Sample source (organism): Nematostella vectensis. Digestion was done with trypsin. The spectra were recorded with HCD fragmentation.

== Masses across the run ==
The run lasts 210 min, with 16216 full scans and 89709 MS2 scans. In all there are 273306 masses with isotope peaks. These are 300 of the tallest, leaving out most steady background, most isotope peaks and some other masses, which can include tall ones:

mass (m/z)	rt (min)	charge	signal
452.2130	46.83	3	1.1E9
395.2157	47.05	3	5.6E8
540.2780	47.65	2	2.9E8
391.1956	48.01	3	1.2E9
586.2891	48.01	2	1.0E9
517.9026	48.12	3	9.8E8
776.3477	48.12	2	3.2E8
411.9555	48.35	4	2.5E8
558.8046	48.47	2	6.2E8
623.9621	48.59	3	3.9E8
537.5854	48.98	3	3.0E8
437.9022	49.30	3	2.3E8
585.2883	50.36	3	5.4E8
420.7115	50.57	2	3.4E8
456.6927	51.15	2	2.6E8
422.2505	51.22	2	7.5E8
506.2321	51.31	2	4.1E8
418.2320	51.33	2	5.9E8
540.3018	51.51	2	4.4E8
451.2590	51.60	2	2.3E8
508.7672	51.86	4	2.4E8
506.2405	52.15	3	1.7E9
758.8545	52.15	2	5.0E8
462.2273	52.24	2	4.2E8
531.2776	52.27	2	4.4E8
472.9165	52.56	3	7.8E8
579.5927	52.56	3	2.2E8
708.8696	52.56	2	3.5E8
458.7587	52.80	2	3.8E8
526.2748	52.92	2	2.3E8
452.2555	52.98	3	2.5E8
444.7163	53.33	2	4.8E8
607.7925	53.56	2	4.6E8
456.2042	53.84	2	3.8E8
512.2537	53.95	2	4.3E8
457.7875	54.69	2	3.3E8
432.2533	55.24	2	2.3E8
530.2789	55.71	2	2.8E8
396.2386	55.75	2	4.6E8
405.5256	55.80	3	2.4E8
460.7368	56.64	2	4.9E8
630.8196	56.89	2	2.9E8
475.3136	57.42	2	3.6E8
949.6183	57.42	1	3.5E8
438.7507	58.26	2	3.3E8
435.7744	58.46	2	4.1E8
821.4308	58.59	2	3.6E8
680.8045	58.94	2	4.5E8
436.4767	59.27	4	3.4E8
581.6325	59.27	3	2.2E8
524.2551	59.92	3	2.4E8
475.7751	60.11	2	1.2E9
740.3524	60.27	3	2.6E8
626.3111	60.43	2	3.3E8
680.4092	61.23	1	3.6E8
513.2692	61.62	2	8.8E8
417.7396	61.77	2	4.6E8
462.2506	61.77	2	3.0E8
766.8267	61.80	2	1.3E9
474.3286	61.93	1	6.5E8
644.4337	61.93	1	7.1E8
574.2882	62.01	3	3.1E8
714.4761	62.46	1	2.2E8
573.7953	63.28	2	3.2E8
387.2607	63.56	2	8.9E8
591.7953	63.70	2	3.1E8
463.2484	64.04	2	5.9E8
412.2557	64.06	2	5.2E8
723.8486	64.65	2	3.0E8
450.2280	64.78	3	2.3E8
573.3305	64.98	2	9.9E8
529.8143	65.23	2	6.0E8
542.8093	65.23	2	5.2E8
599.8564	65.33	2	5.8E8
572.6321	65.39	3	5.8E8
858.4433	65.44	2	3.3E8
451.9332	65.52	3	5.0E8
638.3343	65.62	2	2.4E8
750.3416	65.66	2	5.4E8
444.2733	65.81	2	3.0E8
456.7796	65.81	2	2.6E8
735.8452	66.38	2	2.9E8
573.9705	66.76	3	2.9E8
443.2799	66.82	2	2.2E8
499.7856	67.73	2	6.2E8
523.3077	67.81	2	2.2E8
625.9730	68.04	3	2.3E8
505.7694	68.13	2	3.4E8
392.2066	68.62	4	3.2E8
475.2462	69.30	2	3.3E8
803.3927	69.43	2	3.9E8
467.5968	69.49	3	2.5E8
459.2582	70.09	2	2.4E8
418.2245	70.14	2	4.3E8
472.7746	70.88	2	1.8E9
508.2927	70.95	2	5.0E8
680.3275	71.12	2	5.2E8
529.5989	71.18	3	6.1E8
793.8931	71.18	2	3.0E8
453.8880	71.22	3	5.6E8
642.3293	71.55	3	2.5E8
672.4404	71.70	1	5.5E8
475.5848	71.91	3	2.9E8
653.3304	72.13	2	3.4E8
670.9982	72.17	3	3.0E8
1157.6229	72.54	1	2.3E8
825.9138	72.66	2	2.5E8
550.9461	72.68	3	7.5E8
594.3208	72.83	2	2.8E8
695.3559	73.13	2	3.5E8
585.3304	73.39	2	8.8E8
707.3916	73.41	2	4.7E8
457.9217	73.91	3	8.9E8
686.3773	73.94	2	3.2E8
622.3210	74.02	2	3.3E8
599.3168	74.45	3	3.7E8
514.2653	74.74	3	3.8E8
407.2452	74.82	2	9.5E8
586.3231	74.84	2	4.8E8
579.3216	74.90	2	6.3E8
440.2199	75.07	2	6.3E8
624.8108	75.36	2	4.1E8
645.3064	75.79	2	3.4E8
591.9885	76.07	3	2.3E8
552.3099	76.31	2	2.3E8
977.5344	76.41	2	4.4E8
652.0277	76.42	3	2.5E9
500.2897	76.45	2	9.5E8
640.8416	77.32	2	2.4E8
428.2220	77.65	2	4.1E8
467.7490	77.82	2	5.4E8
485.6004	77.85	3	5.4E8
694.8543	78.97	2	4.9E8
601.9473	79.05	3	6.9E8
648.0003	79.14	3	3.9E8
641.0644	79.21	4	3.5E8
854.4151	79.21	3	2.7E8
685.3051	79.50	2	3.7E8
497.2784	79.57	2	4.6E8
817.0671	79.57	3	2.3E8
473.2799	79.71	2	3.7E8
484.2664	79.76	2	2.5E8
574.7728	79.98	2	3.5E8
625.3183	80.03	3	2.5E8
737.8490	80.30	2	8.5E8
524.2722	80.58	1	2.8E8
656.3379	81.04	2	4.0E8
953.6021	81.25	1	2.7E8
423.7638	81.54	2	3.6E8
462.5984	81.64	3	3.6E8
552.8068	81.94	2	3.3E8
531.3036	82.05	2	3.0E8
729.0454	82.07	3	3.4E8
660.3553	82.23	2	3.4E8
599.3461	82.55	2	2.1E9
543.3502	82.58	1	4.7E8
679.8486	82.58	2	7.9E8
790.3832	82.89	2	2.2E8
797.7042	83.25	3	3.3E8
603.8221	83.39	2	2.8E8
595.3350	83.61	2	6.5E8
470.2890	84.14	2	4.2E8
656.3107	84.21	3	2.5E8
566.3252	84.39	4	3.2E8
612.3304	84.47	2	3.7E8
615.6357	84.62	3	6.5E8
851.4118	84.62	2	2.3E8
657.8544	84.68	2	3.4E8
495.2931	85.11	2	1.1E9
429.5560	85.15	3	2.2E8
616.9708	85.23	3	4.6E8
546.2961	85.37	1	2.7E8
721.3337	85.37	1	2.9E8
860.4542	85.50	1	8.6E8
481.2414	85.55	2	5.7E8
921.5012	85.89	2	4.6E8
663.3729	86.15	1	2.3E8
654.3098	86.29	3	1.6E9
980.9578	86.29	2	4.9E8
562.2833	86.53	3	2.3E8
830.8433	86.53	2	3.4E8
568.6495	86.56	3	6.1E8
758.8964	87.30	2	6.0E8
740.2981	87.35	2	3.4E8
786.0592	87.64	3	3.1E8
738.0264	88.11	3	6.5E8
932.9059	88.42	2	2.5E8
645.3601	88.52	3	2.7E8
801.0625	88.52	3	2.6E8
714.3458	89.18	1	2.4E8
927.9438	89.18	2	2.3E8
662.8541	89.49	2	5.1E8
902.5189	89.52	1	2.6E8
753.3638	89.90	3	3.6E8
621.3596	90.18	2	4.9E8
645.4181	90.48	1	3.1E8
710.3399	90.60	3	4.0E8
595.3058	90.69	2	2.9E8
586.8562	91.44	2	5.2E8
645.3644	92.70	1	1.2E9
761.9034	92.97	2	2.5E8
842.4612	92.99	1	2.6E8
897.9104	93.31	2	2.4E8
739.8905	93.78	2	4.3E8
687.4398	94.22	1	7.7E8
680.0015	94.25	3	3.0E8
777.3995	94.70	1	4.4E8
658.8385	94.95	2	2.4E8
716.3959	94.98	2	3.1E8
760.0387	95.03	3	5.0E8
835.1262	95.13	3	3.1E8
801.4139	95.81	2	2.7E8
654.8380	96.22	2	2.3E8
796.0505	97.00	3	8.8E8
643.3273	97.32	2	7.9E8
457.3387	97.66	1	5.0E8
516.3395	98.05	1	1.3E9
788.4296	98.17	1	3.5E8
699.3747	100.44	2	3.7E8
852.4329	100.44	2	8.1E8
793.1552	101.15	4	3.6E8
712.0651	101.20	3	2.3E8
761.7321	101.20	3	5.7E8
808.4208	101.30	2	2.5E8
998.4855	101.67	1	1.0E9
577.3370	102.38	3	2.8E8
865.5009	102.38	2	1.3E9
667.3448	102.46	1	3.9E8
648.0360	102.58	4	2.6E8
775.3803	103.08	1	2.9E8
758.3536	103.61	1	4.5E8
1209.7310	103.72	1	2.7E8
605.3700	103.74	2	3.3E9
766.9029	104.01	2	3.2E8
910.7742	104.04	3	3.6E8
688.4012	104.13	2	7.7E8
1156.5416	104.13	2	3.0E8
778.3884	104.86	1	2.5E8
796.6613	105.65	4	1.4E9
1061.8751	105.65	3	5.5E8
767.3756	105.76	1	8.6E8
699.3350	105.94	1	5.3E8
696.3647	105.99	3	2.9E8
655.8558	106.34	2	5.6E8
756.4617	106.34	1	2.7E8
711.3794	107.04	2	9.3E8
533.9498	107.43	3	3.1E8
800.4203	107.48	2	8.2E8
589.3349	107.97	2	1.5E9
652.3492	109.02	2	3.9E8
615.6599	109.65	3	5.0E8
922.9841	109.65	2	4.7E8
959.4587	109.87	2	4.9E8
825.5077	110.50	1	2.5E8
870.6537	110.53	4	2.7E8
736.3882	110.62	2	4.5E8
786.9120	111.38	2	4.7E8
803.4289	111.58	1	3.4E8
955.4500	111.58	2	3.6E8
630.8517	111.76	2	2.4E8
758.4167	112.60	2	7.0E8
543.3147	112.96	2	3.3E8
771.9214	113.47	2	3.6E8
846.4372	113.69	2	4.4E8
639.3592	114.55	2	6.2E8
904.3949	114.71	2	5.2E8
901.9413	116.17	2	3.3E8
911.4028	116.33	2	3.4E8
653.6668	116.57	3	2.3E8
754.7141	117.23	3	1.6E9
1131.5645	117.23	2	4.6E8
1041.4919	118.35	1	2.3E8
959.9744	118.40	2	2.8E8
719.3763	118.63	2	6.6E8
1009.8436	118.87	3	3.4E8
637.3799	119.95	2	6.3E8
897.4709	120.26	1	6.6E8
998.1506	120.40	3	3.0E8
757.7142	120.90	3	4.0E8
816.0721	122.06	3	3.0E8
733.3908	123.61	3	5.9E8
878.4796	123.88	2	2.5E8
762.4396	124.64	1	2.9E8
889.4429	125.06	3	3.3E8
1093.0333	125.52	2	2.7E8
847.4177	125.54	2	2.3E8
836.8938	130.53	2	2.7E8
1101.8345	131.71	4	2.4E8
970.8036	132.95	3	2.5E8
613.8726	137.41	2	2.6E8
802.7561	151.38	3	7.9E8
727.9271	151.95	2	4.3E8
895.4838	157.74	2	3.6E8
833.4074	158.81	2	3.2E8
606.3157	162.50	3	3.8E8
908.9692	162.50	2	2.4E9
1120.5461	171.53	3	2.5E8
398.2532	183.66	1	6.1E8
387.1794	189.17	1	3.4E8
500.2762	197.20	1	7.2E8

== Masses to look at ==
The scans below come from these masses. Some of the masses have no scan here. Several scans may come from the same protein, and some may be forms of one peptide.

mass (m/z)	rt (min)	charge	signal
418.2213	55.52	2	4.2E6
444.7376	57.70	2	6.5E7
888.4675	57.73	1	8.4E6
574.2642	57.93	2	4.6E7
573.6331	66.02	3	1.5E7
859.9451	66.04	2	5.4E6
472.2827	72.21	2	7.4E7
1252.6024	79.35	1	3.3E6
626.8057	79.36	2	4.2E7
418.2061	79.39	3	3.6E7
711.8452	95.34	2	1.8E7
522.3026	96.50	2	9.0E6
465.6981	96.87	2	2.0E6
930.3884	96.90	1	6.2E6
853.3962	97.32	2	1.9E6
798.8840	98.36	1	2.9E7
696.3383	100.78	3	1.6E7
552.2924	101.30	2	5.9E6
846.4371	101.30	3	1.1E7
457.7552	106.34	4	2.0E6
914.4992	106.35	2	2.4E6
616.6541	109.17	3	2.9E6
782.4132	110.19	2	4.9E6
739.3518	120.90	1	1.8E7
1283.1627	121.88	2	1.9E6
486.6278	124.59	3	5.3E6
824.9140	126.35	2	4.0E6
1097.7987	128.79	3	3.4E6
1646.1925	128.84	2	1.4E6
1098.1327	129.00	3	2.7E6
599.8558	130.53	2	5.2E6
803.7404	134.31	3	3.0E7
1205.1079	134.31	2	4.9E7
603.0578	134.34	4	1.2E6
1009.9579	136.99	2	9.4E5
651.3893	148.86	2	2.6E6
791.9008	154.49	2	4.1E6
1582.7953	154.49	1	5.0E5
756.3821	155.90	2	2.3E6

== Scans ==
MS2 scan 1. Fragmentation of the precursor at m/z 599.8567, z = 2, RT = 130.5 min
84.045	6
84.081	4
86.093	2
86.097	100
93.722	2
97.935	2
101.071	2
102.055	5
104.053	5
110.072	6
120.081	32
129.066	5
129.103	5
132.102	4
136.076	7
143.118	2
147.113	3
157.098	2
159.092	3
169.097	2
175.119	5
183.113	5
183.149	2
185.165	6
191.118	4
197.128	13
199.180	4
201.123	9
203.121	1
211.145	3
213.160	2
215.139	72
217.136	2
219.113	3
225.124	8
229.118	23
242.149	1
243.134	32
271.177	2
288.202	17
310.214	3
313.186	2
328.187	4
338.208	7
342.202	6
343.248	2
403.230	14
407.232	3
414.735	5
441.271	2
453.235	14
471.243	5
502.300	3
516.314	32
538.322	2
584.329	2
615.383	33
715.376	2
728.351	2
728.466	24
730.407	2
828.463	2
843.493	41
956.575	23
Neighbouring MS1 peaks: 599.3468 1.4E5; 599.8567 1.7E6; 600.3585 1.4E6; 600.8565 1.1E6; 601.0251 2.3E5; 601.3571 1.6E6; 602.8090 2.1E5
What each peak is: 84.045: E-H2O immonium | 86.097: L/I immonium | 102.055: a1 | 132.102: y1 | 185.165: int. LV-CO | 201.123: int. ID-CO | 213.160: int. LV | 215.139: a2 | 225.124: b2-H2O | 229.118: int. ID | 243.134: b2 | 271.177: y2-NH3 | 288.202: y2 | 328.187: int. DLV | 338.208: b3-H2O | 342.202: int. IID | 403.230: y3 | 441.271: int. IDLV | 453.235: b4-H2O | 471.243: b4 | 516.314: y4 | 584.329: b5 | 615.383: y5 | 728.466: y6 | 843.493: y7 | 956.575: y8
Leading candidate: EIIDLVLDRI
How sure: low
Next best: ELIDLVLDRI, low
The sequence fits with Ile and with Leu.

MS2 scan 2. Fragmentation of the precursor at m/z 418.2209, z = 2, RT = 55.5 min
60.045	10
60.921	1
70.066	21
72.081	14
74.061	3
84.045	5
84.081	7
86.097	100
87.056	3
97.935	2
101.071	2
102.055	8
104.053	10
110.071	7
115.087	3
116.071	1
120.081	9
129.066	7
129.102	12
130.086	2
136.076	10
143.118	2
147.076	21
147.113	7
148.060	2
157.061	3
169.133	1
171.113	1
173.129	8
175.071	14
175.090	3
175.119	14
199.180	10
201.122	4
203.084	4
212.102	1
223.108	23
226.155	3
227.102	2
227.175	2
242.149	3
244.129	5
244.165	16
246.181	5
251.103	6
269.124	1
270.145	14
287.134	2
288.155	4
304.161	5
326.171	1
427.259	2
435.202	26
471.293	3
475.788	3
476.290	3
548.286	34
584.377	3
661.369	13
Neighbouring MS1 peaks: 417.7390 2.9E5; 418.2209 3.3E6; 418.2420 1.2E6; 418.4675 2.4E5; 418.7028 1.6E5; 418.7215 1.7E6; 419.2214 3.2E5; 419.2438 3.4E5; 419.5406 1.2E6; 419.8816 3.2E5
What each peak is: 60.045: a1 | 84.045: E-H2O immonium | 86.097: L/I immonium | 102.055: E immonium | 104.053: M immonium | 147.076: a2 | 157.061: b2-H2O | 173.129: int. SL-CO | 175.071: b2 | 175.119: y1 | 199.180: int. LL-CO | 201.122: int. SL | 227.175: int. LL | 270.145: b3-H2O | 287.134: y2-NH3 | 288.155: b3 | 304.161: y2 | 435.202: y3 | 548.286: y4 | 661.369: y5
Leading candidate: SSLLMER
How sure: very high

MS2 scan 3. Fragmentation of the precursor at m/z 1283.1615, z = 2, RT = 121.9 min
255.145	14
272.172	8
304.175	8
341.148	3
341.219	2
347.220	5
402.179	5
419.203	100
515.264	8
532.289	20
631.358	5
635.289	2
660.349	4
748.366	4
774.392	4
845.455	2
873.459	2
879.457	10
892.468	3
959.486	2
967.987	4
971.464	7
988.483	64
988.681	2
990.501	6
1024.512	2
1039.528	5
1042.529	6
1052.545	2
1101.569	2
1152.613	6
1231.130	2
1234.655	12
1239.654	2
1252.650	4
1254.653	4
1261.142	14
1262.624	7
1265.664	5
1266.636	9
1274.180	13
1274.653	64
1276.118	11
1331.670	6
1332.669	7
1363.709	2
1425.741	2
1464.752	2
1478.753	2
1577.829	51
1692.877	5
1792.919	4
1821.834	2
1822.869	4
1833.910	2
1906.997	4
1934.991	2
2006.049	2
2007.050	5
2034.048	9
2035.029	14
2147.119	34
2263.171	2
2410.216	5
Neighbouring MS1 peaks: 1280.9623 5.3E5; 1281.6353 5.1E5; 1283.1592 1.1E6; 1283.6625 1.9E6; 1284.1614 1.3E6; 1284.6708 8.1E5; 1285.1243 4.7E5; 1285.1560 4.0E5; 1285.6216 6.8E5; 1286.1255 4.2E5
What each peak is: 255.145: y2-NH3 | 272.172: y2 | 304.175: b2 | 402.179: b3-NH3 | 419.203: b3 | 515.264: y4-NH3 | 532.289: y4 | 631.358: y5 | 660.349: b6 | 774.392: b7 | 873.459: b8 | 959.486: b17-NH3 2+ | 967.987: b17 2+ | 971.464: b9-NH3 | 988.483: b9 | 1101.569: b10 | 1234.655: y10 | 1274.653: prec-NH3 2+ | 1331.670: b12 | 1332.669: b12 M+1 | 1363.709: y11 | 1464.752: y12 | 1478.753: b13 | 1577.829: y13 | 1692.877: y14 | 1934.991: b17 | 2006.049: a18 | 2007.050: a18 M+1 | 2034.048: b18 | 2147.119: y19
Leading candidate: RFDGALNVDLTEFQTNLVPYPR
How sure: very high

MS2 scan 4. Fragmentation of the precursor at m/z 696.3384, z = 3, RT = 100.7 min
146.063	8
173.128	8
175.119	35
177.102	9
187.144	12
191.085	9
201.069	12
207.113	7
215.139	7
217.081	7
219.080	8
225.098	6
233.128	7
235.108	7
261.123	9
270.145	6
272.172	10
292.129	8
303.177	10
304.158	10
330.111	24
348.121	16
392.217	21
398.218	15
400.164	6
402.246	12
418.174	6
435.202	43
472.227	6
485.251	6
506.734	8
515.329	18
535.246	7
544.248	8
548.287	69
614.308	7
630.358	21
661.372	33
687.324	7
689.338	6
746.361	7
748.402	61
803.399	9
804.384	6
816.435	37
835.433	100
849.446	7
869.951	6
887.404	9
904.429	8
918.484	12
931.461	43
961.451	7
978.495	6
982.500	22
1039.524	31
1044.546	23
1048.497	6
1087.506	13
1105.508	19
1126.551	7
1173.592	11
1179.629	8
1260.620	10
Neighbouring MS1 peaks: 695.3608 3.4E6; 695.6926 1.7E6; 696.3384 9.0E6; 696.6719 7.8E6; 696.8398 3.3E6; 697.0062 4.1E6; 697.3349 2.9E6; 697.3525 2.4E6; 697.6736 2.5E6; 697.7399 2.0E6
Compared with scan 2, this peptide measures about 1251.57 Da heavier. The peaks in common include that scan's y1, y2, y3, y4 and y5.
What each peak is: 175.119: y1 | 207.113: int. SF-CO | 225.098: int. HS | 235.108: int. SF | 292.129: int. SFG | 304.158: y2 | 398.218: b3 | 418.174: y3-NH3 | 435.202: y3 | 472.227: b10-H2O 2+ | 485.251: b4 | 544.248: b12-H2O 2+ | 548.287: y4 | 614.308: b5-H2O | 661.372: y5 | 689.338: b6 | 746.361: b7 | 748.402: y6 | 835.433: y7 | 904.429: b9 | 961.451: b10 | 982.500: y8 | 1039.524: y9 | 1087.506: b12-H2O | 1105.508: b12 | 1126.551: y10
Leading candidate: IFHSFGGGTGSGFSSLLMER
How sure: very high

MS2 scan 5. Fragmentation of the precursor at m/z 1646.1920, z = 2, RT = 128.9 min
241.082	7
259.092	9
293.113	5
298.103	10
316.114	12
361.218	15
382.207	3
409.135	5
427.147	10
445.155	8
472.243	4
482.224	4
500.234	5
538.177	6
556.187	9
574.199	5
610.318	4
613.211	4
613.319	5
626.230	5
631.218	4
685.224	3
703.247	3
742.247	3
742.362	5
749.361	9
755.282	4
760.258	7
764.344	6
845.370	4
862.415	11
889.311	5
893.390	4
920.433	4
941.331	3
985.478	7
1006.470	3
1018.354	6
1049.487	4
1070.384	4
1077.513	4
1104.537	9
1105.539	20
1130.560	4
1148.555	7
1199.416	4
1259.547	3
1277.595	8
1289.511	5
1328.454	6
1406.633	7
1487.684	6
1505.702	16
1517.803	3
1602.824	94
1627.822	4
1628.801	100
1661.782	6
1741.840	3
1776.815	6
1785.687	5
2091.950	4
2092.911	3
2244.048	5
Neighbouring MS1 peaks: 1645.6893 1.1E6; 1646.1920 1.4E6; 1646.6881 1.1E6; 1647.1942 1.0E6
What each peak is: 293.113: y2-H2O | 298.103: int. EEG-H2O | 316.114: int. EEG | 445.155: int. EEEG | 472.243: a5 | 482.224: b5-H2O | 500.234: b5 | 613.319: b6 | 626.230: y5 | 742.362: b7 | 755.282: y6 | 941.331: y8 | 985.478: b9 | 1070.384: y9 | 1148.555: b10 | 1199.416: y10 | 1259.547: b23-H2O 2+ | 1277.595: b11 | 1328.454: y11 | 1406.633: b12 | 1487.684: b13-H2O | 1505.702: b13 | 1661.782: b15 | 1776.815: b16 | 1785.687: y16 | 2091.950: b19
Leading candidate: EDLAALEKDYEEVGVDSVEEEGEEEGEEY selected as M+1
How sure: high
Next best: EDALALEKDYEEVGVDSVEEEGEEEGEEY selected as M+1, very low
The peaks leave doubt about the order of one residue pair.

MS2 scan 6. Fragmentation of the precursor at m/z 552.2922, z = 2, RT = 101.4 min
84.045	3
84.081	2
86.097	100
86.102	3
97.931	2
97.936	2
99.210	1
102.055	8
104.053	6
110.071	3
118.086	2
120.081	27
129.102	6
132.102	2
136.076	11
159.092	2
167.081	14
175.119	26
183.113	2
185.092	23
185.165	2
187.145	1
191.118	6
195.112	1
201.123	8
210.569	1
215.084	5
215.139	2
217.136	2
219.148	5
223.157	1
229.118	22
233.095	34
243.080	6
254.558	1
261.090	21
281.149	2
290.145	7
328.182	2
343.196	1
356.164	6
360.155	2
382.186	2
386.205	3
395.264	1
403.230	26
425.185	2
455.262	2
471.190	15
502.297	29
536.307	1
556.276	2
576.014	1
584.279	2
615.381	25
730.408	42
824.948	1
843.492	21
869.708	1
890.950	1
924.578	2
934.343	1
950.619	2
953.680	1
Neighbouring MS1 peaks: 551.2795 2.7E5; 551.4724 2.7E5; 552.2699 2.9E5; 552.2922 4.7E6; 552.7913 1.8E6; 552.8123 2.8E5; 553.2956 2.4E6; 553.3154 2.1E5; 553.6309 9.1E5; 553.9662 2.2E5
What each peak is: 84.045: E-H2O immonium | 86.097: L/I immonium | 102.055: a1 | 104.053: M immonium | 175.119: y1 | 201.123: int. ID-CO | 229.118: int. ID | 233.095: a2 | 243.080: b2-H2O | 261.090: b2 | 290.145: y2 | 356.164: b3-H2O | 386.205: y3-NH3 | 403.230: y3 | 471.190: b4-H2O | 502.297: y4 | 584.279: b5-H2O | 615.381: y5 | 730.408: y6 | 843.492: y7
Leading candidate: EMIDLVLDR
How sure: very high

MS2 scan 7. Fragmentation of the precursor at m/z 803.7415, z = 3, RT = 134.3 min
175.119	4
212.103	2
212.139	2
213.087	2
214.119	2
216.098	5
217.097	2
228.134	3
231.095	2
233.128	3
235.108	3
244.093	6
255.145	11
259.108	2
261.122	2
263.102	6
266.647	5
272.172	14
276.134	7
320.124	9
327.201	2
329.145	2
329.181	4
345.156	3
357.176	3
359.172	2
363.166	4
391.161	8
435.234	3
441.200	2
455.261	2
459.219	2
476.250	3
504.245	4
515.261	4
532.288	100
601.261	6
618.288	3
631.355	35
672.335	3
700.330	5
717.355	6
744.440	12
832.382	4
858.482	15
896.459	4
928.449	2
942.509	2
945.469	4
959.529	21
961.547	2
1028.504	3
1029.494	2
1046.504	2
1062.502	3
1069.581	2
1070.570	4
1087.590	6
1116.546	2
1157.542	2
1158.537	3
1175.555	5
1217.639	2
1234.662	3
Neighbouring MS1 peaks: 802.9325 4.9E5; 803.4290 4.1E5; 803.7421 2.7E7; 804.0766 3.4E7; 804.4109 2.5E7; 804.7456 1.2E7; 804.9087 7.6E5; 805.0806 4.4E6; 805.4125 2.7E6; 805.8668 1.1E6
Against scan 3, the neutral mass is about 156.11 Da lighter. The peaks in common include that scan's y2, y4, y5 and y10. Moved by the same mass: scan 3's b3 to 263.102 (b2 here), b6 to 504.245 (b5 here), b7 to 618.288 (b6 here), b8 to 717.355 (b7 here), b9 to 832.382 (b8 here).
What each peak is: 175.119: y1 | 214.119: int. NV | 216.098: int. TN | 228.134: int. LN | 233.128: int. PY-CO | 235.108: a2 | 244.093: int. DGA | 255.145: y2-NH3 | 261.122: int. PY | 263.102: b2 | 266.647: y4 2+ | 272.172: y2 | 276.134: int. FQ | 320.124: b3 | 327.201: int. LNV | 329.145: int. NVD | 329.181: int. TNL | 357.176: int. DGAL | 363.166: a4 | 391.161: b4 | 435.234: y3 | 476.250: a5 | 504.245: b5 | 515.261: y4-NH3 | 532.288: y4 | 601.261: b6-NH3 | 618.288: b6 | 631.355: y5 | 700.330: b7-NH3 | 717.355: b7 | 744.440: y6 | 832.382: b8 | 858.482: y7 | 896.459: y15 2+ | 928.449: b9-NH3 | 942.509: y8-NH3 | 945.469: b9 | 959.529: y8 | 1028.504: b10-H2O | 1029.494: b10-NH3 | 1069.581: y9-H2O | 1070.570: y9-NH3 | 1087.590: y9 | 1157.542: b11-H2O | 1158.537: b11-NH3 | 1175.555: b11 | 1217.639: y10-NH3 | 1234.662: y10
Leading candidate: FDGALNVDLTEFQTNLVPYPR
How sure: very high

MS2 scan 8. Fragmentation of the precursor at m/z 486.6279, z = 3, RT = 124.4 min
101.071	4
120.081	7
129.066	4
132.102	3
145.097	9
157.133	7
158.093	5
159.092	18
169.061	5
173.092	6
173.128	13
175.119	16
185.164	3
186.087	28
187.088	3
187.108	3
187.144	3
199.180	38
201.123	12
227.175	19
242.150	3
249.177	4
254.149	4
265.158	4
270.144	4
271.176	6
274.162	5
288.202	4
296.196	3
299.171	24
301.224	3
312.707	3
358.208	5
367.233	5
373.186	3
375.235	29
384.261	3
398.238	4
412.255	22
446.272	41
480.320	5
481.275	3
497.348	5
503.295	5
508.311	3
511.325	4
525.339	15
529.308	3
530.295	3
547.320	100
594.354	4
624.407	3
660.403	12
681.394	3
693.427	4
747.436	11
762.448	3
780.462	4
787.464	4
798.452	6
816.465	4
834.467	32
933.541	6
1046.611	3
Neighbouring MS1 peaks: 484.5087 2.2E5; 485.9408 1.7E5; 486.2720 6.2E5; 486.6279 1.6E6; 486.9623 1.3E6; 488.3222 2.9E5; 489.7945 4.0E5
What each peak is: 101.071: Q immonium | 145.097: int. TA-CO | 158.093: y1-NH3 | 173.092: int. TA | 173.128: int. SI-CO | 175.119: y1 | 186.087: int. GQ | 187.088: int. GQ M+1 | 187.108: int. VS | 199.180: a2 | 201.123: int. SI | 227.175: b2 | 242.150: int. QI | 265.158: y5-H2O 2+ | 271.176: y2-NH3 | 274.162: y5 2+ | 288.202: y2 | 299.171: int. IGQ | 358.208: y3-NH3 | 375.235: y3 | 384.261: a4 | 398.238: int. GQIV | 412.255: b4 | 446.272: y4 | 508.311: b5-NH3 | 525.339: b5 | 529.308: y5-H2O | 530.295: y5-NH3 | 547.320: y5 | 624.407: b6 | 660.403: y6 | 693.427: b7-H2O | 747.436: y7 | 780.462: b8-H2O | 834.467: y8 | 933.541: y9 | 1046.611: y10
Leading candidate: LIGQIVSSITASLR
How sure: very high

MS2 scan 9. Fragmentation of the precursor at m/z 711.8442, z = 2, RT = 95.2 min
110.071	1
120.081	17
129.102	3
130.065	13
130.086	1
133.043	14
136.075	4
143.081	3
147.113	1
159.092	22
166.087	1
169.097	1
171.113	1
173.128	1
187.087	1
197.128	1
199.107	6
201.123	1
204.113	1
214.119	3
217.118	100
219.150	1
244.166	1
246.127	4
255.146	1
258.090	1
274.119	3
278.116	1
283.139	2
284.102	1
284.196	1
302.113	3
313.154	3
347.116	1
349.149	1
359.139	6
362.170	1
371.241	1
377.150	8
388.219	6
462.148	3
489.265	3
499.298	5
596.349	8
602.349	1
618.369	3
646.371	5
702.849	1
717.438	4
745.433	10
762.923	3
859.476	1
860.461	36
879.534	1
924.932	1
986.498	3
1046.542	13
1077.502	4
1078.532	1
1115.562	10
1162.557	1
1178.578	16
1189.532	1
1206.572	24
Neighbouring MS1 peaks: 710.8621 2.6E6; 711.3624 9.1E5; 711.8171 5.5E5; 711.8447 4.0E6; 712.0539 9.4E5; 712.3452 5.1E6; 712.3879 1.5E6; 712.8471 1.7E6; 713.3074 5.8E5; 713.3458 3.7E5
What each peak is: 120.081: F immonium | 133.043: C(cam) immonium | 159.092: W immonium | 199.107: y2-H2O | 217.118: y2 | 258.090: int. C[Carbamidomethyl]P | 274.119: int. DW-CO | 302.113: int. DW | 347.116: int. WC[Carbamidomethyl] | 359.139: y3-H2O | 362.170: int. FVD | 371.241: b3 | 377.150: y3 | 462.148: int. DWC[Carbamidomethyl] | 499.298: b4 | 618.369: a5 | 646.371: b5 | 717.438: a6 | 745.433: b6 | 860.461: b7 | 1046.542: b8 | 1178.578: a9 | 1206.572: b9
Leading candidate: RTIQFVDWC[Carbamidomethyl]PT
How sure: very high

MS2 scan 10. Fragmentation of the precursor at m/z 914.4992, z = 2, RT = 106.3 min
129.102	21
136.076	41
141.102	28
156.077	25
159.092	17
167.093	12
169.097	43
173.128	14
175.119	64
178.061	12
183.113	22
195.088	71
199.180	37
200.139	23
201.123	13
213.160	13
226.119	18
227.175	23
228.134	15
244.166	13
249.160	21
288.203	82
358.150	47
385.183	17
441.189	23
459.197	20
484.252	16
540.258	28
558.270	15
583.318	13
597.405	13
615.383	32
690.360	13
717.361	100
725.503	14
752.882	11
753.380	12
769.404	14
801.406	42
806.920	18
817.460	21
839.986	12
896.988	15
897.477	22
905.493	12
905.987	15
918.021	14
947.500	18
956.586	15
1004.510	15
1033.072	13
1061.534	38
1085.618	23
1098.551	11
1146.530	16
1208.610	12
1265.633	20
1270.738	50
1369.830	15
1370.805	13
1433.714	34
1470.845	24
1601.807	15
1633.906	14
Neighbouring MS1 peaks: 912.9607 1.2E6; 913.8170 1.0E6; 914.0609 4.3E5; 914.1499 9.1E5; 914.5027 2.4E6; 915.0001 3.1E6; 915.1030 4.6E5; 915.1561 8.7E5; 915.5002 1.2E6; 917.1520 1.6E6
What each peak is: 136.076: Y immonium | 167.093: a2 | 175.119: y1 | 195.088: b2 | 358.150: b3 | 441.189: b4-H2O | 459.197: b4 | 484.252: b9-H2O 2+ | 540.258: b5-H2O | 558.270: b5 | 615.383: y5 | 817.460: y14 2+ | 905.493: prec-H2O 2+ | 905.987: prec-NH3 2+ | 956.586: y8 | 1085.618: y9 | 1270.738: y11 | 1369.830: y12 | 1470.845: y13 | 1633.906: y14
Leading candidate: GHYTVGKEIIDLVLDR
How sure: low
Next best: GHYTVGKELIDLVLDR, low
The sequence fits with Ile and with Leu.

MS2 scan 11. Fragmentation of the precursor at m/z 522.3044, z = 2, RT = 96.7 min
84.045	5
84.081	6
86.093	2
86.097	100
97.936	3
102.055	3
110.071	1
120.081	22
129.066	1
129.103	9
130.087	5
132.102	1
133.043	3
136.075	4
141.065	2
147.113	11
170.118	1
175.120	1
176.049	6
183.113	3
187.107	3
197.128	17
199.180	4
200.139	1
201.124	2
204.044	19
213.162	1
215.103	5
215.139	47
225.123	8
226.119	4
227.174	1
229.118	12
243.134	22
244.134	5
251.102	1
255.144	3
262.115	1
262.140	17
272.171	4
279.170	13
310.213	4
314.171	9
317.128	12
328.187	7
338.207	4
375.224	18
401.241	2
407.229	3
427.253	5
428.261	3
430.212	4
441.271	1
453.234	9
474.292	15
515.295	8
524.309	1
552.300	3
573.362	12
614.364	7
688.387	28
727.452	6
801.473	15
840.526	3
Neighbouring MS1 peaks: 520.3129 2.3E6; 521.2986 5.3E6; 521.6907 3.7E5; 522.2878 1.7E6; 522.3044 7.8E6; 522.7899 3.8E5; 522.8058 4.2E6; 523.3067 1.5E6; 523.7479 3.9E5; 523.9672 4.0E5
What each peak is: 84.045: E-H2O immonium | 84.081: K-NH3 immonium | 86.097: L/I immonium | 102.055: a1 | 129.103: y1-H2O | 130.087: y1-NH3 | 147.113: y1 | 187.107: int. DV-CO | 199.180: int. LI-CO | 201.124: int. ID-CO | 213.162: int. VL | 215.103: int. DV | 215.139: a2 | 225.123: b2-H2O | 227.174: int. LI | 229.118: int. ID | 243.134: b2 | 262.140: y2 | 314.171: int. DVV | 328.187: int. IDV | 338.207: b3-H2O | 375.224: y3 | 401.241: y7 2+ | 427.253: int. IDVV | 441.271: int. LIDV | 453.234: b4-H2O | 474.292: y4 | 552.300: b5-H2O | 573.362: y5 | 688.387: y6 | 801.473: y7
Leading candidate: ELIDVVLDK
How sure: very high

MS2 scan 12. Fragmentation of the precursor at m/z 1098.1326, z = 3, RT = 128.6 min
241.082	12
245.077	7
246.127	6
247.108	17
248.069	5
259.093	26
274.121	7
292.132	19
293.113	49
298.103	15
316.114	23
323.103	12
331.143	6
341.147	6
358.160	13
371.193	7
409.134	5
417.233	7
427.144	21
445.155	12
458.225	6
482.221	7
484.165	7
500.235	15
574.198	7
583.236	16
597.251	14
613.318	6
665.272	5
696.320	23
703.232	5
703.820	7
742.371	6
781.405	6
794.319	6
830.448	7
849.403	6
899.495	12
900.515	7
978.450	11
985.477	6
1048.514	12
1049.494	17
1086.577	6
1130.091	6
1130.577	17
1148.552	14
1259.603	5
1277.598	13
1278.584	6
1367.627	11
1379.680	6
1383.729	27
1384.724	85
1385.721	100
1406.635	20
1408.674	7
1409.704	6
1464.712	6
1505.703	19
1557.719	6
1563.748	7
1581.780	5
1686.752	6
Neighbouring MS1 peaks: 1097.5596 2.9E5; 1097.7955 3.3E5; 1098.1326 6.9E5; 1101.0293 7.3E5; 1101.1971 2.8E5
What each peak is: 245.077: b2 | 293.113: y2-H2O | 298.103: int. EEG-H2O | 316.114: int. EEG | 358.160: b3 | 371.193: int. DLAA | 445.155: int. EEEG | 482.221: b5-H2O | 500.235: b5 | 613.318: b6 | 703.820: b12 2+ | 742.371: b7 | 985.477: b9 | 1148.552: b10 | 1259.603: b11-H2O | 1277.598: b11 | 1406.635: b12 | 1505.703: b13
Leading candidate: EDLAALEKDYEEVGVDSVEEEGEEEGEEY selected as M+2
How sure: high

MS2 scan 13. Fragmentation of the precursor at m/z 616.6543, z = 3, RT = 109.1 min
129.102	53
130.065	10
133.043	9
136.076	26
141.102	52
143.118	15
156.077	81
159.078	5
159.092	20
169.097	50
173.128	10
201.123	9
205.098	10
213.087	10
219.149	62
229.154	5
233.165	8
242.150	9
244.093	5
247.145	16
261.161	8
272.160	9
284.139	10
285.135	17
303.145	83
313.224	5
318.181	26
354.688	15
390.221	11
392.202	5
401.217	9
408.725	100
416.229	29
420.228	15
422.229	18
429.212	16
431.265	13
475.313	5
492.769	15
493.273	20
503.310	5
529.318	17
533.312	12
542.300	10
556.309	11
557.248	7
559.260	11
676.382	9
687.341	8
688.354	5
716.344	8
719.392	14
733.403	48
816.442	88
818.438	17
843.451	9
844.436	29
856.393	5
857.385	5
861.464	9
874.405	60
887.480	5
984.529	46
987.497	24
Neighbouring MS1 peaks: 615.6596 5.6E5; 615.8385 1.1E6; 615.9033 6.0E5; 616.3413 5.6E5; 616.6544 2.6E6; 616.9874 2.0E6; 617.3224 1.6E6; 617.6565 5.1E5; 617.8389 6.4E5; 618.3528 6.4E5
What each peak is: 133.043: C(cam) immonium | 156.077: y1 | 272.160: int. TGL | 285.135: y2-H2O | 303.145: y2 | 313.224: b3 | 318.181: int. GFL | 416.229: y3 | 431.265: int. GFLI | 529.318: y4 | 556.309: b5 | 676.382: y5 | 716.344: b6 | 733.403: y6 | 844.436: y7-NH3 | 856.393: b8-H2O | 857.385: b8-NH3 | 861.464: y7 | 874.405: b8 | 987.497: b9
Leading candidate: KLADQC[Carbamidomethyl]TGLQGFLIFH
How sure: very high

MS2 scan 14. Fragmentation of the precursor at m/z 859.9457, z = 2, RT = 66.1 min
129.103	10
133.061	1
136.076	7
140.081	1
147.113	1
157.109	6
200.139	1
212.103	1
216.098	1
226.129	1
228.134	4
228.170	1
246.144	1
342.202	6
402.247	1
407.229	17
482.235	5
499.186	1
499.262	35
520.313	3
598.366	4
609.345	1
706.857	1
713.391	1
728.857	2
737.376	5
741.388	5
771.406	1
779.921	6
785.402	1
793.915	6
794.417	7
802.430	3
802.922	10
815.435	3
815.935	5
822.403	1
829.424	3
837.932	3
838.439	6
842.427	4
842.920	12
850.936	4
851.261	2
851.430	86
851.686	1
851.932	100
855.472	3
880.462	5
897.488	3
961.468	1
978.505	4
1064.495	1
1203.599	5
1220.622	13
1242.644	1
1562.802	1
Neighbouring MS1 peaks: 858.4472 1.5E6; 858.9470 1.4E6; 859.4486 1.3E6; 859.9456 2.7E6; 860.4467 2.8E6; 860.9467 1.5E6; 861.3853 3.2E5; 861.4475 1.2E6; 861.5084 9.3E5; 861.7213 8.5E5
What each peak is: 133.061: y1 | 136.076: Y immonium | 216.098: int. TN | 228.134: y2-H2O | 246.144: y2 | 342.202: int. LDI | 482.235: b4-NH3 | 499.262: b4 | 713.391: a6 | 728.857: b12-NH3 2+ | 737.376: b12 2+ | 741.388: b6 | 785.402: b13-NH3 2+ | 793.915: b13 2+ | 794.417: b13 2+ M+1 | 822.403: y7 | 850.936: prec-H2O 2+ | 851.430: prec-NH3 2+ | 851.932: prec-NH3 2+ M+1 | 880.462: b7-NH3 | 897.488: b7 | 961.468: y8-NH3 | 978.505: y8 | 1203.599: y10-NH3 | 1220.622: y10
Leading candidate: RNLDIERPTYTNLN
How sure: high

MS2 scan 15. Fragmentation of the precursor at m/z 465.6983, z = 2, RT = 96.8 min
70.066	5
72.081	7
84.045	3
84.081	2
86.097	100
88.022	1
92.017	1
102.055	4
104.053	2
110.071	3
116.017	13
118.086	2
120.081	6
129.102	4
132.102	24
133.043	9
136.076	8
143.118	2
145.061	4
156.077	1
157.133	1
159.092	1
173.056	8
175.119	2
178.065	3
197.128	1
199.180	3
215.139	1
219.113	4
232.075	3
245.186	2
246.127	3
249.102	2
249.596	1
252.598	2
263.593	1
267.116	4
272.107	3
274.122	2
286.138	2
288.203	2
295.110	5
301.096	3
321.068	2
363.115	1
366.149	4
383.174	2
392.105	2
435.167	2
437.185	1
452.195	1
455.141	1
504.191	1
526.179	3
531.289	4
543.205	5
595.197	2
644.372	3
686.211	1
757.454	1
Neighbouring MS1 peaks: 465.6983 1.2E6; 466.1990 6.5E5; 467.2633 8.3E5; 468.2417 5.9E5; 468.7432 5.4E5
What each peak is: 86.097: L/I immonium | 104.053: M immonium | 132.102: y1 | 133.043: C(cam) immonium | 136.076: Y immonium | 232.075: int. AC[Carbamidomethyl] | 245.186: y2 | 246.127: int. C[Carbamidomethyl]L-CO | 267.116: a2 | 274.122: int. C[Carbamidomethyl]L | 295.110: b2 | 321.068: int. C[Carbamidomethyl]C[Carbamidomethyl] | 363.115: int. MAC[Carbamidomethyl] | 366.149: b3 | 392.105: int. AC[Carbamidomethyl]C[Carbamidomethyl] | 526.179: b4 | 686.211: b5
Leading candidate: YMAC[Carbamidomethyl]C[Carbamidomethyl]LL
How sure: high

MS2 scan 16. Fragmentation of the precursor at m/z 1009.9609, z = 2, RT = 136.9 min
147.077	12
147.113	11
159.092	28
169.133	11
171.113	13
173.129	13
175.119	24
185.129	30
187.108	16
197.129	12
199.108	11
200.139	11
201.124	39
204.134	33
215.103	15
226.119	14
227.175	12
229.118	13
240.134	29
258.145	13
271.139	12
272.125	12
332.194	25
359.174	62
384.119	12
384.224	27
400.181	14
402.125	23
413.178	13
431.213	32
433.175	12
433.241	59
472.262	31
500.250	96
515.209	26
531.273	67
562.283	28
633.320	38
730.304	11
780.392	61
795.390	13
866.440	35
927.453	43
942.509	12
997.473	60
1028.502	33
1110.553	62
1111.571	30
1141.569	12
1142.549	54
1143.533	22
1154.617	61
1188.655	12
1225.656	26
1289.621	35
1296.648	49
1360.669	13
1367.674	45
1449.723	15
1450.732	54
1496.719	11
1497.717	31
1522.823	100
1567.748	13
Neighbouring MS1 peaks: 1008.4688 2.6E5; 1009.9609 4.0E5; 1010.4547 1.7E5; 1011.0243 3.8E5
What each peak is: 147.113: y1 | 187.108: y2-NH3 | 204.134: y2 | 240.134: b2-H2O | 258.145: b2 | 332.194: y4 | 433.241: y5 | 562.283: y6 | 633.320: y7 | 730.304: b8 | 780.392: y8 | 927.453: y9 | 1028.502: y10 | 1142.549: y11 | 1289.621: y12 | 1360.669: y13
Leading candidate: [Carbamyl]-TIGGGDDAFNTFFAETGAGK
How sure: moderate

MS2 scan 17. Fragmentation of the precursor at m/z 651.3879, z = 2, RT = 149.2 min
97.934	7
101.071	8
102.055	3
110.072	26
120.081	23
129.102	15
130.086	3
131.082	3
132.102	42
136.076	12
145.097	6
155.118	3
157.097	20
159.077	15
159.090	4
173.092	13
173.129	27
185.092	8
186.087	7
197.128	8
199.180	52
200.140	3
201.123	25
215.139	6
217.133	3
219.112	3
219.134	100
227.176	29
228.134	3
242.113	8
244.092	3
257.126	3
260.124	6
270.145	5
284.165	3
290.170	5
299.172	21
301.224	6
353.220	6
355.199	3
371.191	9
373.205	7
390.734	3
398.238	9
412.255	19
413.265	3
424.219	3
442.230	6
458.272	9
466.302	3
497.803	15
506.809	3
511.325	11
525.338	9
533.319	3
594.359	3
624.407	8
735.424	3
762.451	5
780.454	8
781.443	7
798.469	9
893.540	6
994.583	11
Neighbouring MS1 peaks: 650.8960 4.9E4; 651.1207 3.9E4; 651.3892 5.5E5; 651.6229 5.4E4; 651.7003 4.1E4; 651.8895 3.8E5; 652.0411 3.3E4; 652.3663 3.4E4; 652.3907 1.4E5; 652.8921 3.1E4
Relative to scan 8, the neutral mass is about 156.10 Da lighter. Shared peaks include scan 8's b2, b4, b5 and b6. Shifted by that mass: that scan's y2 to 132.102 (y1 here), y3 to 219.134 (y2 here), y4 to 290.170 (y3 here).
What each peak is: 101.071: Q immonium | 131.082: int. AS-CO | 132.102: y1 | 145.097: int. TA-CO | 159.077: int. AS | 173.092: int. TA | 186.087: int. GQ | 197.128: int. IT-H2O | 199.180: a2 | 201.123: y2-H2O | 215.139: int. IT | 219.134: y2 | 227.176: b2 | 242.113: int. TAS-H2O | 260.124: int. TAS | 290.170: y3 | 299.172: int. IGQ | 373.205: y4-H2O | 398.238: int. GQIV | 412.255: b4 | 525.338: b5 | 624.407: b6 | 780.454: b8-H2O | 781.443: b8-NH3 | 798.469: b8 | 893.540: b9-H2O | 994.583: b10-H2O
Leading candidate: LIGQIVSSITASL
How sure: very high

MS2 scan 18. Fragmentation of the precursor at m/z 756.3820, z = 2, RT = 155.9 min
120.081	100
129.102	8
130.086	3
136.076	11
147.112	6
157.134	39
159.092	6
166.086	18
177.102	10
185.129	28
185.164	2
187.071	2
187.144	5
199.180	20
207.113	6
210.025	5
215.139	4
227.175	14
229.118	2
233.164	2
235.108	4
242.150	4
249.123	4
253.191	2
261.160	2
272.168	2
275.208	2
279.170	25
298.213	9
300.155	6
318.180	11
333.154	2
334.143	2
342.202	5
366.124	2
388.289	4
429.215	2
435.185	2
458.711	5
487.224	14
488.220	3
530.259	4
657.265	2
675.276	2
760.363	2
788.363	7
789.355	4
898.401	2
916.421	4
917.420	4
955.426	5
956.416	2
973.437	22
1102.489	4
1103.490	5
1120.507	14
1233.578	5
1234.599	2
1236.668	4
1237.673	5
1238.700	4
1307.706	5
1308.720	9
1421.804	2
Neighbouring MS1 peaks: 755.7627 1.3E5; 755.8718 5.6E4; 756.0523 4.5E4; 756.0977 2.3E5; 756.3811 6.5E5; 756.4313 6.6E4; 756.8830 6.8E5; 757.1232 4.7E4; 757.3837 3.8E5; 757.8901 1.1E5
What each peak is: 120.081: F immonium | 157.134: a2 | 166.086: y1 | 185.129: b2 | 187.071: int. AD | 199.180: int. LI-CO | 227.175: int. LI | 242.150: int. LQ | 261.160: y2-H2O | 279.170: y2 | 300.155: b3 | 318.180: int. GFL | 333.154: int. QGF | 657.265: b7-H2O | 675.276: b7 | 760.363: a8 | 788.363: b8 | 898.401: b9-H2O | 916.421: b9 | 917.420: b9 M+1 | 955.426: b10-H2O | 956.416: b10-NH3 | 973.437: b10 | 1102.489: b11-H2O | 1103.490: b11-NH3 | 1120.507: b11 | 1233.578: b12
Leading candidate: LADGC[Carbamidomethyl]TGLQGFLIF
How sure: very high

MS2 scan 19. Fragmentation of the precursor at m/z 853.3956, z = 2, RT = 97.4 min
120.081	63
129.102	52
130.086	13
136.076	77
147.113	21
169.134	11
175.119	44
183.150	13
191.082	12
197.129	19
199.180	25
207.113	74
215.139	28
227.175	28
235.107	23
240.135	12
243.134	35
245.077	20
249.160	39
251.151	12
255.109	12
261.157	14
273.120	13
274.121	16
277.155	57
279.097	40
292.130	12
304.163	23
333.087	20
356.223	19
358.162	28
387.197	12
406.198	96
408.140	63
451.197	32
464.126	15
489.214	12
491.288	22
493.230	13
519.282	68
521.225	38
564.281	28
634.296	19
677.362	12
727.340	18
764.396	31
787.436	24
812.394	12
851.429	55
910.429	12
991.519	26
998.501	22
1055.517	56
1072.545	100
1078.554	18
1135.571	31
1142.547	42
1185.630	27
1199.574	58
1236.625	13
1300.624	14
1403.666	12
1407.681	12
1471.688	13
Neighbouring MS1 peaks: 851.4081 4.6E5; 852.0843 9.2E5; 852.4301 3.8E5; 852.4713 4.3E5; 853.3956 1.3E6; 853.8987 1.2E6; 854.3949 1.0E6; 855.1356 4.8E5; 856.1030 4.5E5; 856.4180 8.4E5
What each peak is: 120.081: F immonium | 175.119: y1 | 207.113: a2 | 235.107: b2 | 273.120: int. GGGT | 274.121: b3-H2O | 292.130: b3 | 304.163: y2 | 387.197: y3-CH4SO | 451.197: y3 | 489.214: b6-H2O | 564.281: y4 | 677.362: y5 | 727.340: y15-H2O 2+ | 764.396: y6 | 787.436: y7-CH4SO | 851.429: y7 | 991.519: y9-CH4SO | 998.501: y8 | 1055.517: y9 | 1078.554: y10-CH4SO | 1135.571: y11-CH4SO | 1142.547: y10 | 1199.574: y11 | 1236.625: y12-CH4SO | 1300.624: y12 | 1407.681: y15-CH4SO | 1471.688: y15
Leading candidate: SFGGGTGSGFSSLLM[Oxidation]ER
How sure: very high

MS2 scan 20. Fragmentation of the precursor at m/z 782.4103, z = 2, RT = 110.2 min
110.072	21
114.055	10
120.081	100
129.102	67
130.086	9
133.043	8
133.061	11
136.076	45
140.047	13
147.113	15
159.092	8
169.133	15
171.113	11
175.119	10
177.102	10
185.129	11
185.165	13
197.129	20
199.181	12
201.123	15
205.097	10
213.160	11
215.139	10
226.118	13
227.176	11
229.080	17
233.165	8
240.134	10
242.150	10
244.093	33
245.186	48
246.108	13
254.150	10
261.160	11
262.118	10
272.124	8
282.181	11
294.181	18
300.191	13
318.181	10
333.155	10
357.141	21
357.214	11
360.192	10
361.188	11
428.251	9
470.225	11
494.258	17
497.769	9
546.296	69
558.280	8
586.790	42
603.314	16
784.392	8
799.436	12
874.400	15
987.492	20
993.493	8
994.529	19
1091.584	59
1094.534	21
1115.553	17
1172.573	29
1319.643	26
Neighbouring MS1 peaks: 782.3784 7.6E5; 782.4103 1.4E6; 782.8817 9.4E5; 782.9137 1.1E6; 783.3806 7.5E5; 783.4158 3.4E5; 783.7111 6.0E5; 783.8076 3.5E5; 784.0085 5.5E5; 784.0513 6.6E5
What each peak is: 120.081: F immonium | 133.043: C(cam) immonium | 227.176: y2-H2O | 245.186: y2 | 318.181: int. GFL | 333.155: int. QGF | 428.251: b4 | 558.280: b10 2+ | 586.790: b11 2+ | 987.492: b9 | 1115.553: b10 | 1172.573: b11 | 1319.643: b12
Leading candidate: KLADQC[Carbamidomethyl]TGLQGFLI
How sure: high

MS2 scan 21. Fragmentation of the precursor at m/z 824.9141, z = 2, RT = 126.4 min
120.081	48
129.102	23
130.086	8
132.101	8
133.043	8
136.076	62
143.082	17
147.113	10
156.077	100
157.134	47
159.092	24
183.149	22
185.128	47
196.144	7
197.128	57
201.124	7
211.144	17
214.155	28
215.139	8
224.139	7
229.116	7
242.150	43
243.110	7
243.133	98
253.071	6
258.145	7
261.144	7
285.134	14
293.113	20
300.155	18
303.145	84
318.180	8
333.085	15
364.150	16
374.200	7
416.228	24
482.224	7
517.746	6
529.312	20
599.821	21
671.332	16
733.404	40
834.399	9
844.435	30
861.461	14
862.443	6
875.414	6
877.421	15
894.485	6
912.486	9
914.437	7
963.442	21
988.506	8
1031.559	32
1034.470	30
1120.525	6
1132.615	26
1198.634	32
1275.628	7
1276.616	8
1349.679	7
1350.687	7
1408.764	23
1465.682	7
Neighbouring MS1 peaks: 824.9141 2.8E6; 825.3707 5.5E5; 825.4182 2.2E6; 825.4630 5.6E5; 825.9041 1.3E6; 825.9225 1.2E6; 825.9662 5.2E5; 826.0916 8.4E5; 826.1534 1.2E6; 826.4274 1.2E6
Compared with scan 18, this peptide measures about 137.06 Da heavier. The peaks in common include scan 18's b2 and b3. Shifted by that mass: scan 18's y1 to 303.145 (y2 here), y2 to 416.228 (y3 here).
What each peak is: 120.081: F immonium | 133.043: C(cam) immonium | 156.077: y1 | 157.134: a2 | 185.128: b2 | 214.155: int. LQ-CO | 242.150: int. LQ | 285.134: y2-H2O | 300.155: b3 | 303.145: y2 | 318.180: int. GFL | 333.085: int. DGC[Carbamidomethyl] | 416.228: y3 | 529.312: y4 | 733.404: y6 | 844.435: y7-NH3 | 861.461: y7 | 1031.559: y9 | 1132.615: y10 | 1275.628: y11-NH3 | 1349.679: y12 | 1350.687: y12 M+1
Leading candidate: LADGC[Carbamidomethyl]TGLQGFLIFH
How sure: very high

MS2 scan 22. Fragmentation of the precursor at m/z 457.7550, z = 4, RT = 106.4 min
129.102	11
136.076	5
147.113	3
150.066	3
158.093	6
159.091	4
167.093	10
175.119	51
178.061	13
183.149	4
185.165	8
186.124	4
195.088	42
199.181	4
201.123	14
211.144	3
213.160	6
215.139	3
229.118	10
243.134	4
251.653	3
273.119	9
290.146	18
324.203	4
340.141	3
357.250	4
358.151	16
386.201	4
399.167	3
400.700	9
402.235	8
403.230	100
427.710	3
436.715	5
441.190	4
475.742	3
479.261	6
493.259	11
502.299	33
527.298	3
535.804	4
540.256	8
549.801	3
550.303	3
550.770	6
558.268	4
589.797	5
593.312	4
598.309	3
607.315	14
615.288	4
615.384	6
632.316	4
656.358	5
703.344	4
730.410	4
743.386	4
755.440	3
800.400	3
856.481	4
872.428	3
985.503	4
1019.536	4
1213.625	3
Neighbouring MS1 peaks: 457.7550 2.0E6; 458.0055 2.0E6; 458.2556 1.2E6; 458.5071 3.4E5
What each peak is: 136.076: Y immonium | 158.093: y1-NH3 | 167.093: a2 | 175.119: y1 | 185.165: int. LV-CO | 186.124: int. GK | 195.088: b2 | 201.123: int. TV | 213.160: int. LV | 215.139: int. EI-CO | 229.118: int. ID | 243.134: int. EI | 251.653: y4 2+ | 273.119: y2-NH3 | 290.146: y2 | 340.141: b3-H2O | 358.151: b3 | 386.201: y3-NH3 | 403.230: y3 | 427.710: b8-H2O 2+ | 436.715: b8 2+ | 441.190: b4-H2O | 493.259: b9 2+ | 502.299: y4 | 540.256: b5-H2O | 549.801: b10 2+ | 550.303: b10 2+ M+1 | 558.268: b5 | 598.309: b11-H2O 2+ | 607.315: b11 2+ | 615.288: b6 | 615.384: y5 | 730.410: y6 | 743.386: b7 | 872.428: b8 | 985.503: b9 | 1213.625: b11
Leading candidate: GHYTVGKEIIDLVLDR
How sure: low
Next best: GHYTVGKELIDLVLDR, low
The sequence fits with Ile and with Leu.

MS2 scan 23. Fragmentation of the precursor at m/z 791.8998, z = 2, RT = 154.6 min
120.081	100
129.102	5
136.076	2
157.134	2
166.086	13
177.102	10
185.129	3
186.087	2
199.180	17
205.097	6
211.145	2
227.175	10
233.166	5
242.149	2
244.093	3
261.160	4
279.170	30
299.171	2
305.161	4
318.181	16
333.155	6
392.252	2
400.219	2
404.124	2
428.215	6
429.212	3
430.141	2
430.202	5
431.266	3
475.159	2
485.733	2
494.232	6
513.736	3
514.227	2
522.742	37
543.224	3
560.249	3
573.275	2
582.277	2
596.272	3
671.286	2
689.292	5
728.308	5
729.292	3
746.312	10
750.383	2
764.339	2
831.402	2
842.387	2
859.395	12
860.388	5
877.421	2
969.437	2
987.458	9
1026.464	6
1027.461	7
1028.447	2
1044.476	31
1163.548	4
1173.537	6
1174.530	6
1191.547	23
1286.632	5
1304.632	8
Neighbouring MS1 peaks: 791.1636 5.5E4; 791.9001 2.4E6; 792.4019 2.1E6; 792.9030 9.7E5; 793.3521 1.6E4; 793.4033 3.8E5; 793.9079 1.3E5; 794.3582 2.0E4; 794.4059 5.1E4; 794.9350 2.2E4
What each peak is: 120.081: F immonium | 157.134: a2 | 166.086: y1 | 177.102: int. GF-CO | 185.129: b2 | 186.087: int. QG | 199.180: int. LI-CO | 205.097: int. GF | 227.175: int. LI | 242.149: int. LQ | 244.093: int. DQ | 261.160: y2-H2O | 279.170: y2 | 299.171: int. GLQ | 318.181: int. GFL | 333.155: int. QGF | 392.252: y3 | 400.219: a4 | 404.124: int. DQC[Carbamidomethyl] | 428.215: b4 | 431.266: int. GFLI | 475.159: int. ADQC[Carbamidomethyl] | 671.286: b6-H2O | 689.292: b6 | 728.308: b7-H2O | 729.292: b7-NH3 | 746.312: b7 | 831.402: a8 | 859.395: b8 | 969.437: b9-H2O | 987.458: b9 | 1026.464: b10-H2O | 1027.461: b10-NH3 | 1044.476: b10 | 1163.548: a11 | 1173.537: b11-H2O | 1174.530: b11-NH3 | 1191.547: b11 | 1286.632: b12-H2O | 1304.632: b12
Leading candidate: LADQC[Carbamidomethyl]TGLQGFLIF
How sure: very high

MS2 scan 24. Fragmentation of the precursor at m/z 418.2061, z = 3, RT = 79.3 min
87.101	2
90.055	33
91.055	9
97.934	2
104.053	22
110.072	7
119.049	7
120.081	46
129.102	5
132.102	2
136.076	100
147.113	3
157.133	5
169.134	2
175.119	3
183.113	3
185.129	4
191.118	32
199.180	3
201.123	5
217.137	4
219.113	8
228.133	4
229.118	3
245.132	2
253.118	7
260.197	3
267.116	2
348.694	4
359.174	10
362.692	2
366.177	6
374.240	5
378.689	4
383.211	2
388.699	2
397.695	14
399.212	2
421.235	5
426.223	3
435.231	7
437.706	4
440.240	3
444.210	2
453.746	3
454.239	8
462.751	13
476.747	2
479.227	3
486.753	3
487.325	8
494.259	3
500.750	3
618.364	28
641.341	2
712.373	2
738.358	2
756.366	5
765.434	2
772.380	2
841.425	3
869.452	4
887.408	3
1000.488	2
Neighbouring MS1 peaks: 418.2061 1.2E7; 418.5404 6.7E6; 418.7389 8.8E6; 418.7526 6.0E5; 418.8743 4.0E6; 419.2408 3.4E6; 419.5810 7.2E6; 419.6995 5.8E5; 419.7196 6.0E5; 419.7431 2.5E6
What each peak is: 90.055: y1 | 104.053: M immonium | 110.072: H immonium | 120.081: F immonium | 136.076: Y immonium | 201.123: a2 | 217.137: int. LM-CO | 229.118: b2 | 245.132: int. LM | 253.118: y2 | 366.177: b3 | 378.689: b6 2+ | 426.223: b7-H2O 2+ | 435.231: b7 2+ | 500.750: b8 2+ | 641.341: b5 | 738.358: b6-H2O | 756.366: b6 | 869.452: b7 | 1000.488: b8
Leading candidate: LDHKFDLMYA
How sure: very high

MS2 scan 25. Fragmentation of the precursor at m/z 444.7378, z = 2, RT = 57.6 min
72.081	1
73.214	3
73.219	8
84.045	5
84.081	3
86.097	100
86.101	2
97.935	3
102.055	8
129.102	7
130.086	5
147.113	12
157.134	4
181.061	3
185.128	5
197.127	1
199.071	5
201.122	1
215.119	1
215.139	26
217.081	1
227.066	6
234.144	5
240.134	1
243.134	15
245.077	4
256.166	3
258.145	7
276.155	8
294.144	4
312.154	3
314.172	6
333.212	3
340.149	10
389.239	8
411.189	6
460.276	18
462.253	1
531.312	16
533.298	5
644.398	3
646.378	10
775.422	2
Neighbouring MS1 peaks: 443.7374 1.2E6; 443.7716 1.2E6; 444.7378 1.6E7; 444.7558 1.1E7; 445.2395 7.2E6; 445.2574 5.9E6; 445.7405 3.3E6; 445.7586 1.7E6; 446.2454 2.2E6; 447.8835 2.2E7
What each peak is: 84.045: E-H2O immonium | 84.081: K-NH3 immonium | 86.097: L/I immonium | 102.055: a1 | 129.102: y1-H2O | 130.086: y1-NH3 | 147.113: y1 | 157.134: int. LA-CO | 185.128: int. LA | 215.139: int. LE-CO | 217.081: a2 | 227.066: b2-H2O | 243.134: int. LE | 245.077: b2 | 256.166: int. LAA | 258.145: y2-H2O | 276.155: y2 | 314.172: int. ALE | 340.149: b3-H2O | 389.239: y3 | 411.189: b4-H2O | 460.276: y4 | 531.312: y5 | 644.398: y6
Leading candidate: EDLAALEK
How sure: very high

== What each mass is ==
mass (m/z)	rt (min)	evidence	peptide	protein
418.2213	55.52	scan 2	SSLLMER	Tubulin alpha chain (A7SDY3)
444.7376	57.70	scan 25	EDLAALEK	Tubulin alpha chain (A7SDY3)
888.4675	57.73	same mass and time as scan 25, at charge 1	EDLAALEK	Tubulin alpha chain (A7SDY3)
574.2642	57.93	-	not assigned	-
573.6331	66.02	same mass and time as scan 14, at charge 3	RNLDIERPTYTNLN	Tubulin alpha chain (A7SDY3)
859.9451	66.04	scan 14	RNLDIERPTYTNLN	Tubulin alpha chain (A7SDY3)
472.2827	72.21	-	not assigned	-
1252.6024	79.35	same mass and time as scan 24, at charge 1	LDHKFDLMYA	Tubulin alpha chain (A7SDY3)
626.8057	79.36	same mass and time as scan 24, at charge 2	LDHKFDLMYA	Tubulin alpha chain (A7SDY3)
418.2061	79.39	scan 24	LDHKFDLMYA	Tubulin alpha chain (A7SDY3)
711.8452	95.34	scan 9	RTIQFVDWC[Carbamidomethyl]PT	Tubulin alpha chain (A7SDY3)
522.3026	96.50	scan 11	ELIDVVLDK	a variant or close relative of Tubulin alpha chain (A7SDY3)
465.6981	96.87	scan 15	YMAC[Carbamidomethyl]C[Carbamidomethyl]LL	Tubulin alpha chain (A7SDY3)
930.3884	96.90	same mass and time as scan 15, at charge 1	YMAC[Carbamidomethyl]C[Carbamidomethyl]LL	Tubulin alpha chain (A7SDY3)
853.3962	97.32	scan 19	SFGGGTGSGFSSLLM[Oxidation]ER	Tubulin alpha chain (A7SDY3)
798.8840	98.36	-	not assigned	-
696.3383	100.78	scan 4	IFHSFGGGTGSGFSSLLMER	Tubulin alpha chain (A7SDY3)
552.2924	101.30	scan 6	EMIDLVLDR	a variant or close relative of Tubulin alpha chain (A7SDY3)
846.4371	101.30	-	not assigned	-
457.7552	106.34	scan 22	GHYTVGKEIIDLVLDR (I or L uncertain)	Tubulin alpha chain (A7SDY3)
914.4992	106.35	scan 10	GHYTVGKEIIDLVLDR (I or L uncertain)	Tubulin alpha chain (A7SDY3)
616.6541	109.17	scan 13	KLADQC[Carbamidomethyl]TGLQGFLIFH	Tubulin alpha chain (A7SDY3)
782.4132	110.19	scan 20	KLADQC[Carbamidomethyl]TGLQGFLI	Tubulin alpha chain (A7SDY3)
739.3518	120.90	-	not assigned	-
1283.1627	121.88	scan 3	RFDGALNVDLTEFQTNLVPYPR	Tubulin alpha chain (A7SDY3)
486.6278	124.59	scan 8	LIGQIVSSITASLR	Tubulin alpha chain (A7SDY3)
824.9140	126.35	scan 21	LADGC[Carbamidomethyl]TGLQGFLIFH	a variant or close relative of Tubulin alpha chain (A7SDY3)
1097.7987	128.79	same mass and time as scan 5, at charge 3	EDLAALEKDYEEVGVDSVEEEGEEEGEEY selected as M+1	Tubulin alpha chain (A7SDY3)
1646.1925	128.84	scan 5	EDLAALEKDYEEVGVDSVEEEGEEEGEEY selected as M+1	Tubulin alpha chain (A7SDY3)
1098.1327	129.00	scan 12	EDLAALEKDYEEVGVDSVEEEGEEEGEEY selected as M+2	Tubulin alpha chain (A7SDY3)
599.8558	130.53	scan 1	EIIDLVLDRI (I or L uncertain)	Tubulin alpha chain (A7SDY3)
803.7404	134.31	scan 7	FDGALNVDLTEFQTNLVPYPR	Tubulin alpha chain (A7SDY3)
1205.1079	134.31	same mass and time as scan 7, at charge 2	FDGALNVDLTEFQTNLVPYPR	Tubulin alpha chain (A7SDY3)
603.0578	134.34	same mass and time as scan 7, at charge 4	FDGALNVDLTEFQTNLVPYPR	Tubulin alpha chain (A7SDY3)
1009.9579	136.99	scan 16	[Carbamyl]-TIGGGDDAFNTFFAETGAGK (uncertain)	a variant or close relative of Tubulin alpha chain (A7SDY3), if the peptide is right
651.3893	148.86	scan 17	LIGQIVSSITASL	Tubulin alpha chain (A7SDY3)
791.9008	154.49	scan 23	LADQC[Carbamidomethyl]TGLQGFLIF	Tubulin alpha chain (A7SDY3)
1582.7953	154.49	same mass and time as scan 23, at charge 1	LADQC[Carbamidomethyl]TGLQGFLIF	Tubulin alpha chain (A7SDY3)
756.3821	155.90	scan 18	LADGC[Carbamidomethyl]TGLQGFLIF	a variant or close relative of Tubulin alpha chain (A7SDY3)

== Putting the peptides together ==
- Scans 1, 2, 3, 4, 5, 6, 7, 8, 9, 10, 11, 12, 13, 14, 15, 17, 18, 19, 20, 21, 22, 23, 24 and 25: 22 peptides of Tubulin alpha chain (NEMVEDRAFT_v1g244590, A7SDY3) or of its close relatives. Scan 16 may belong here too.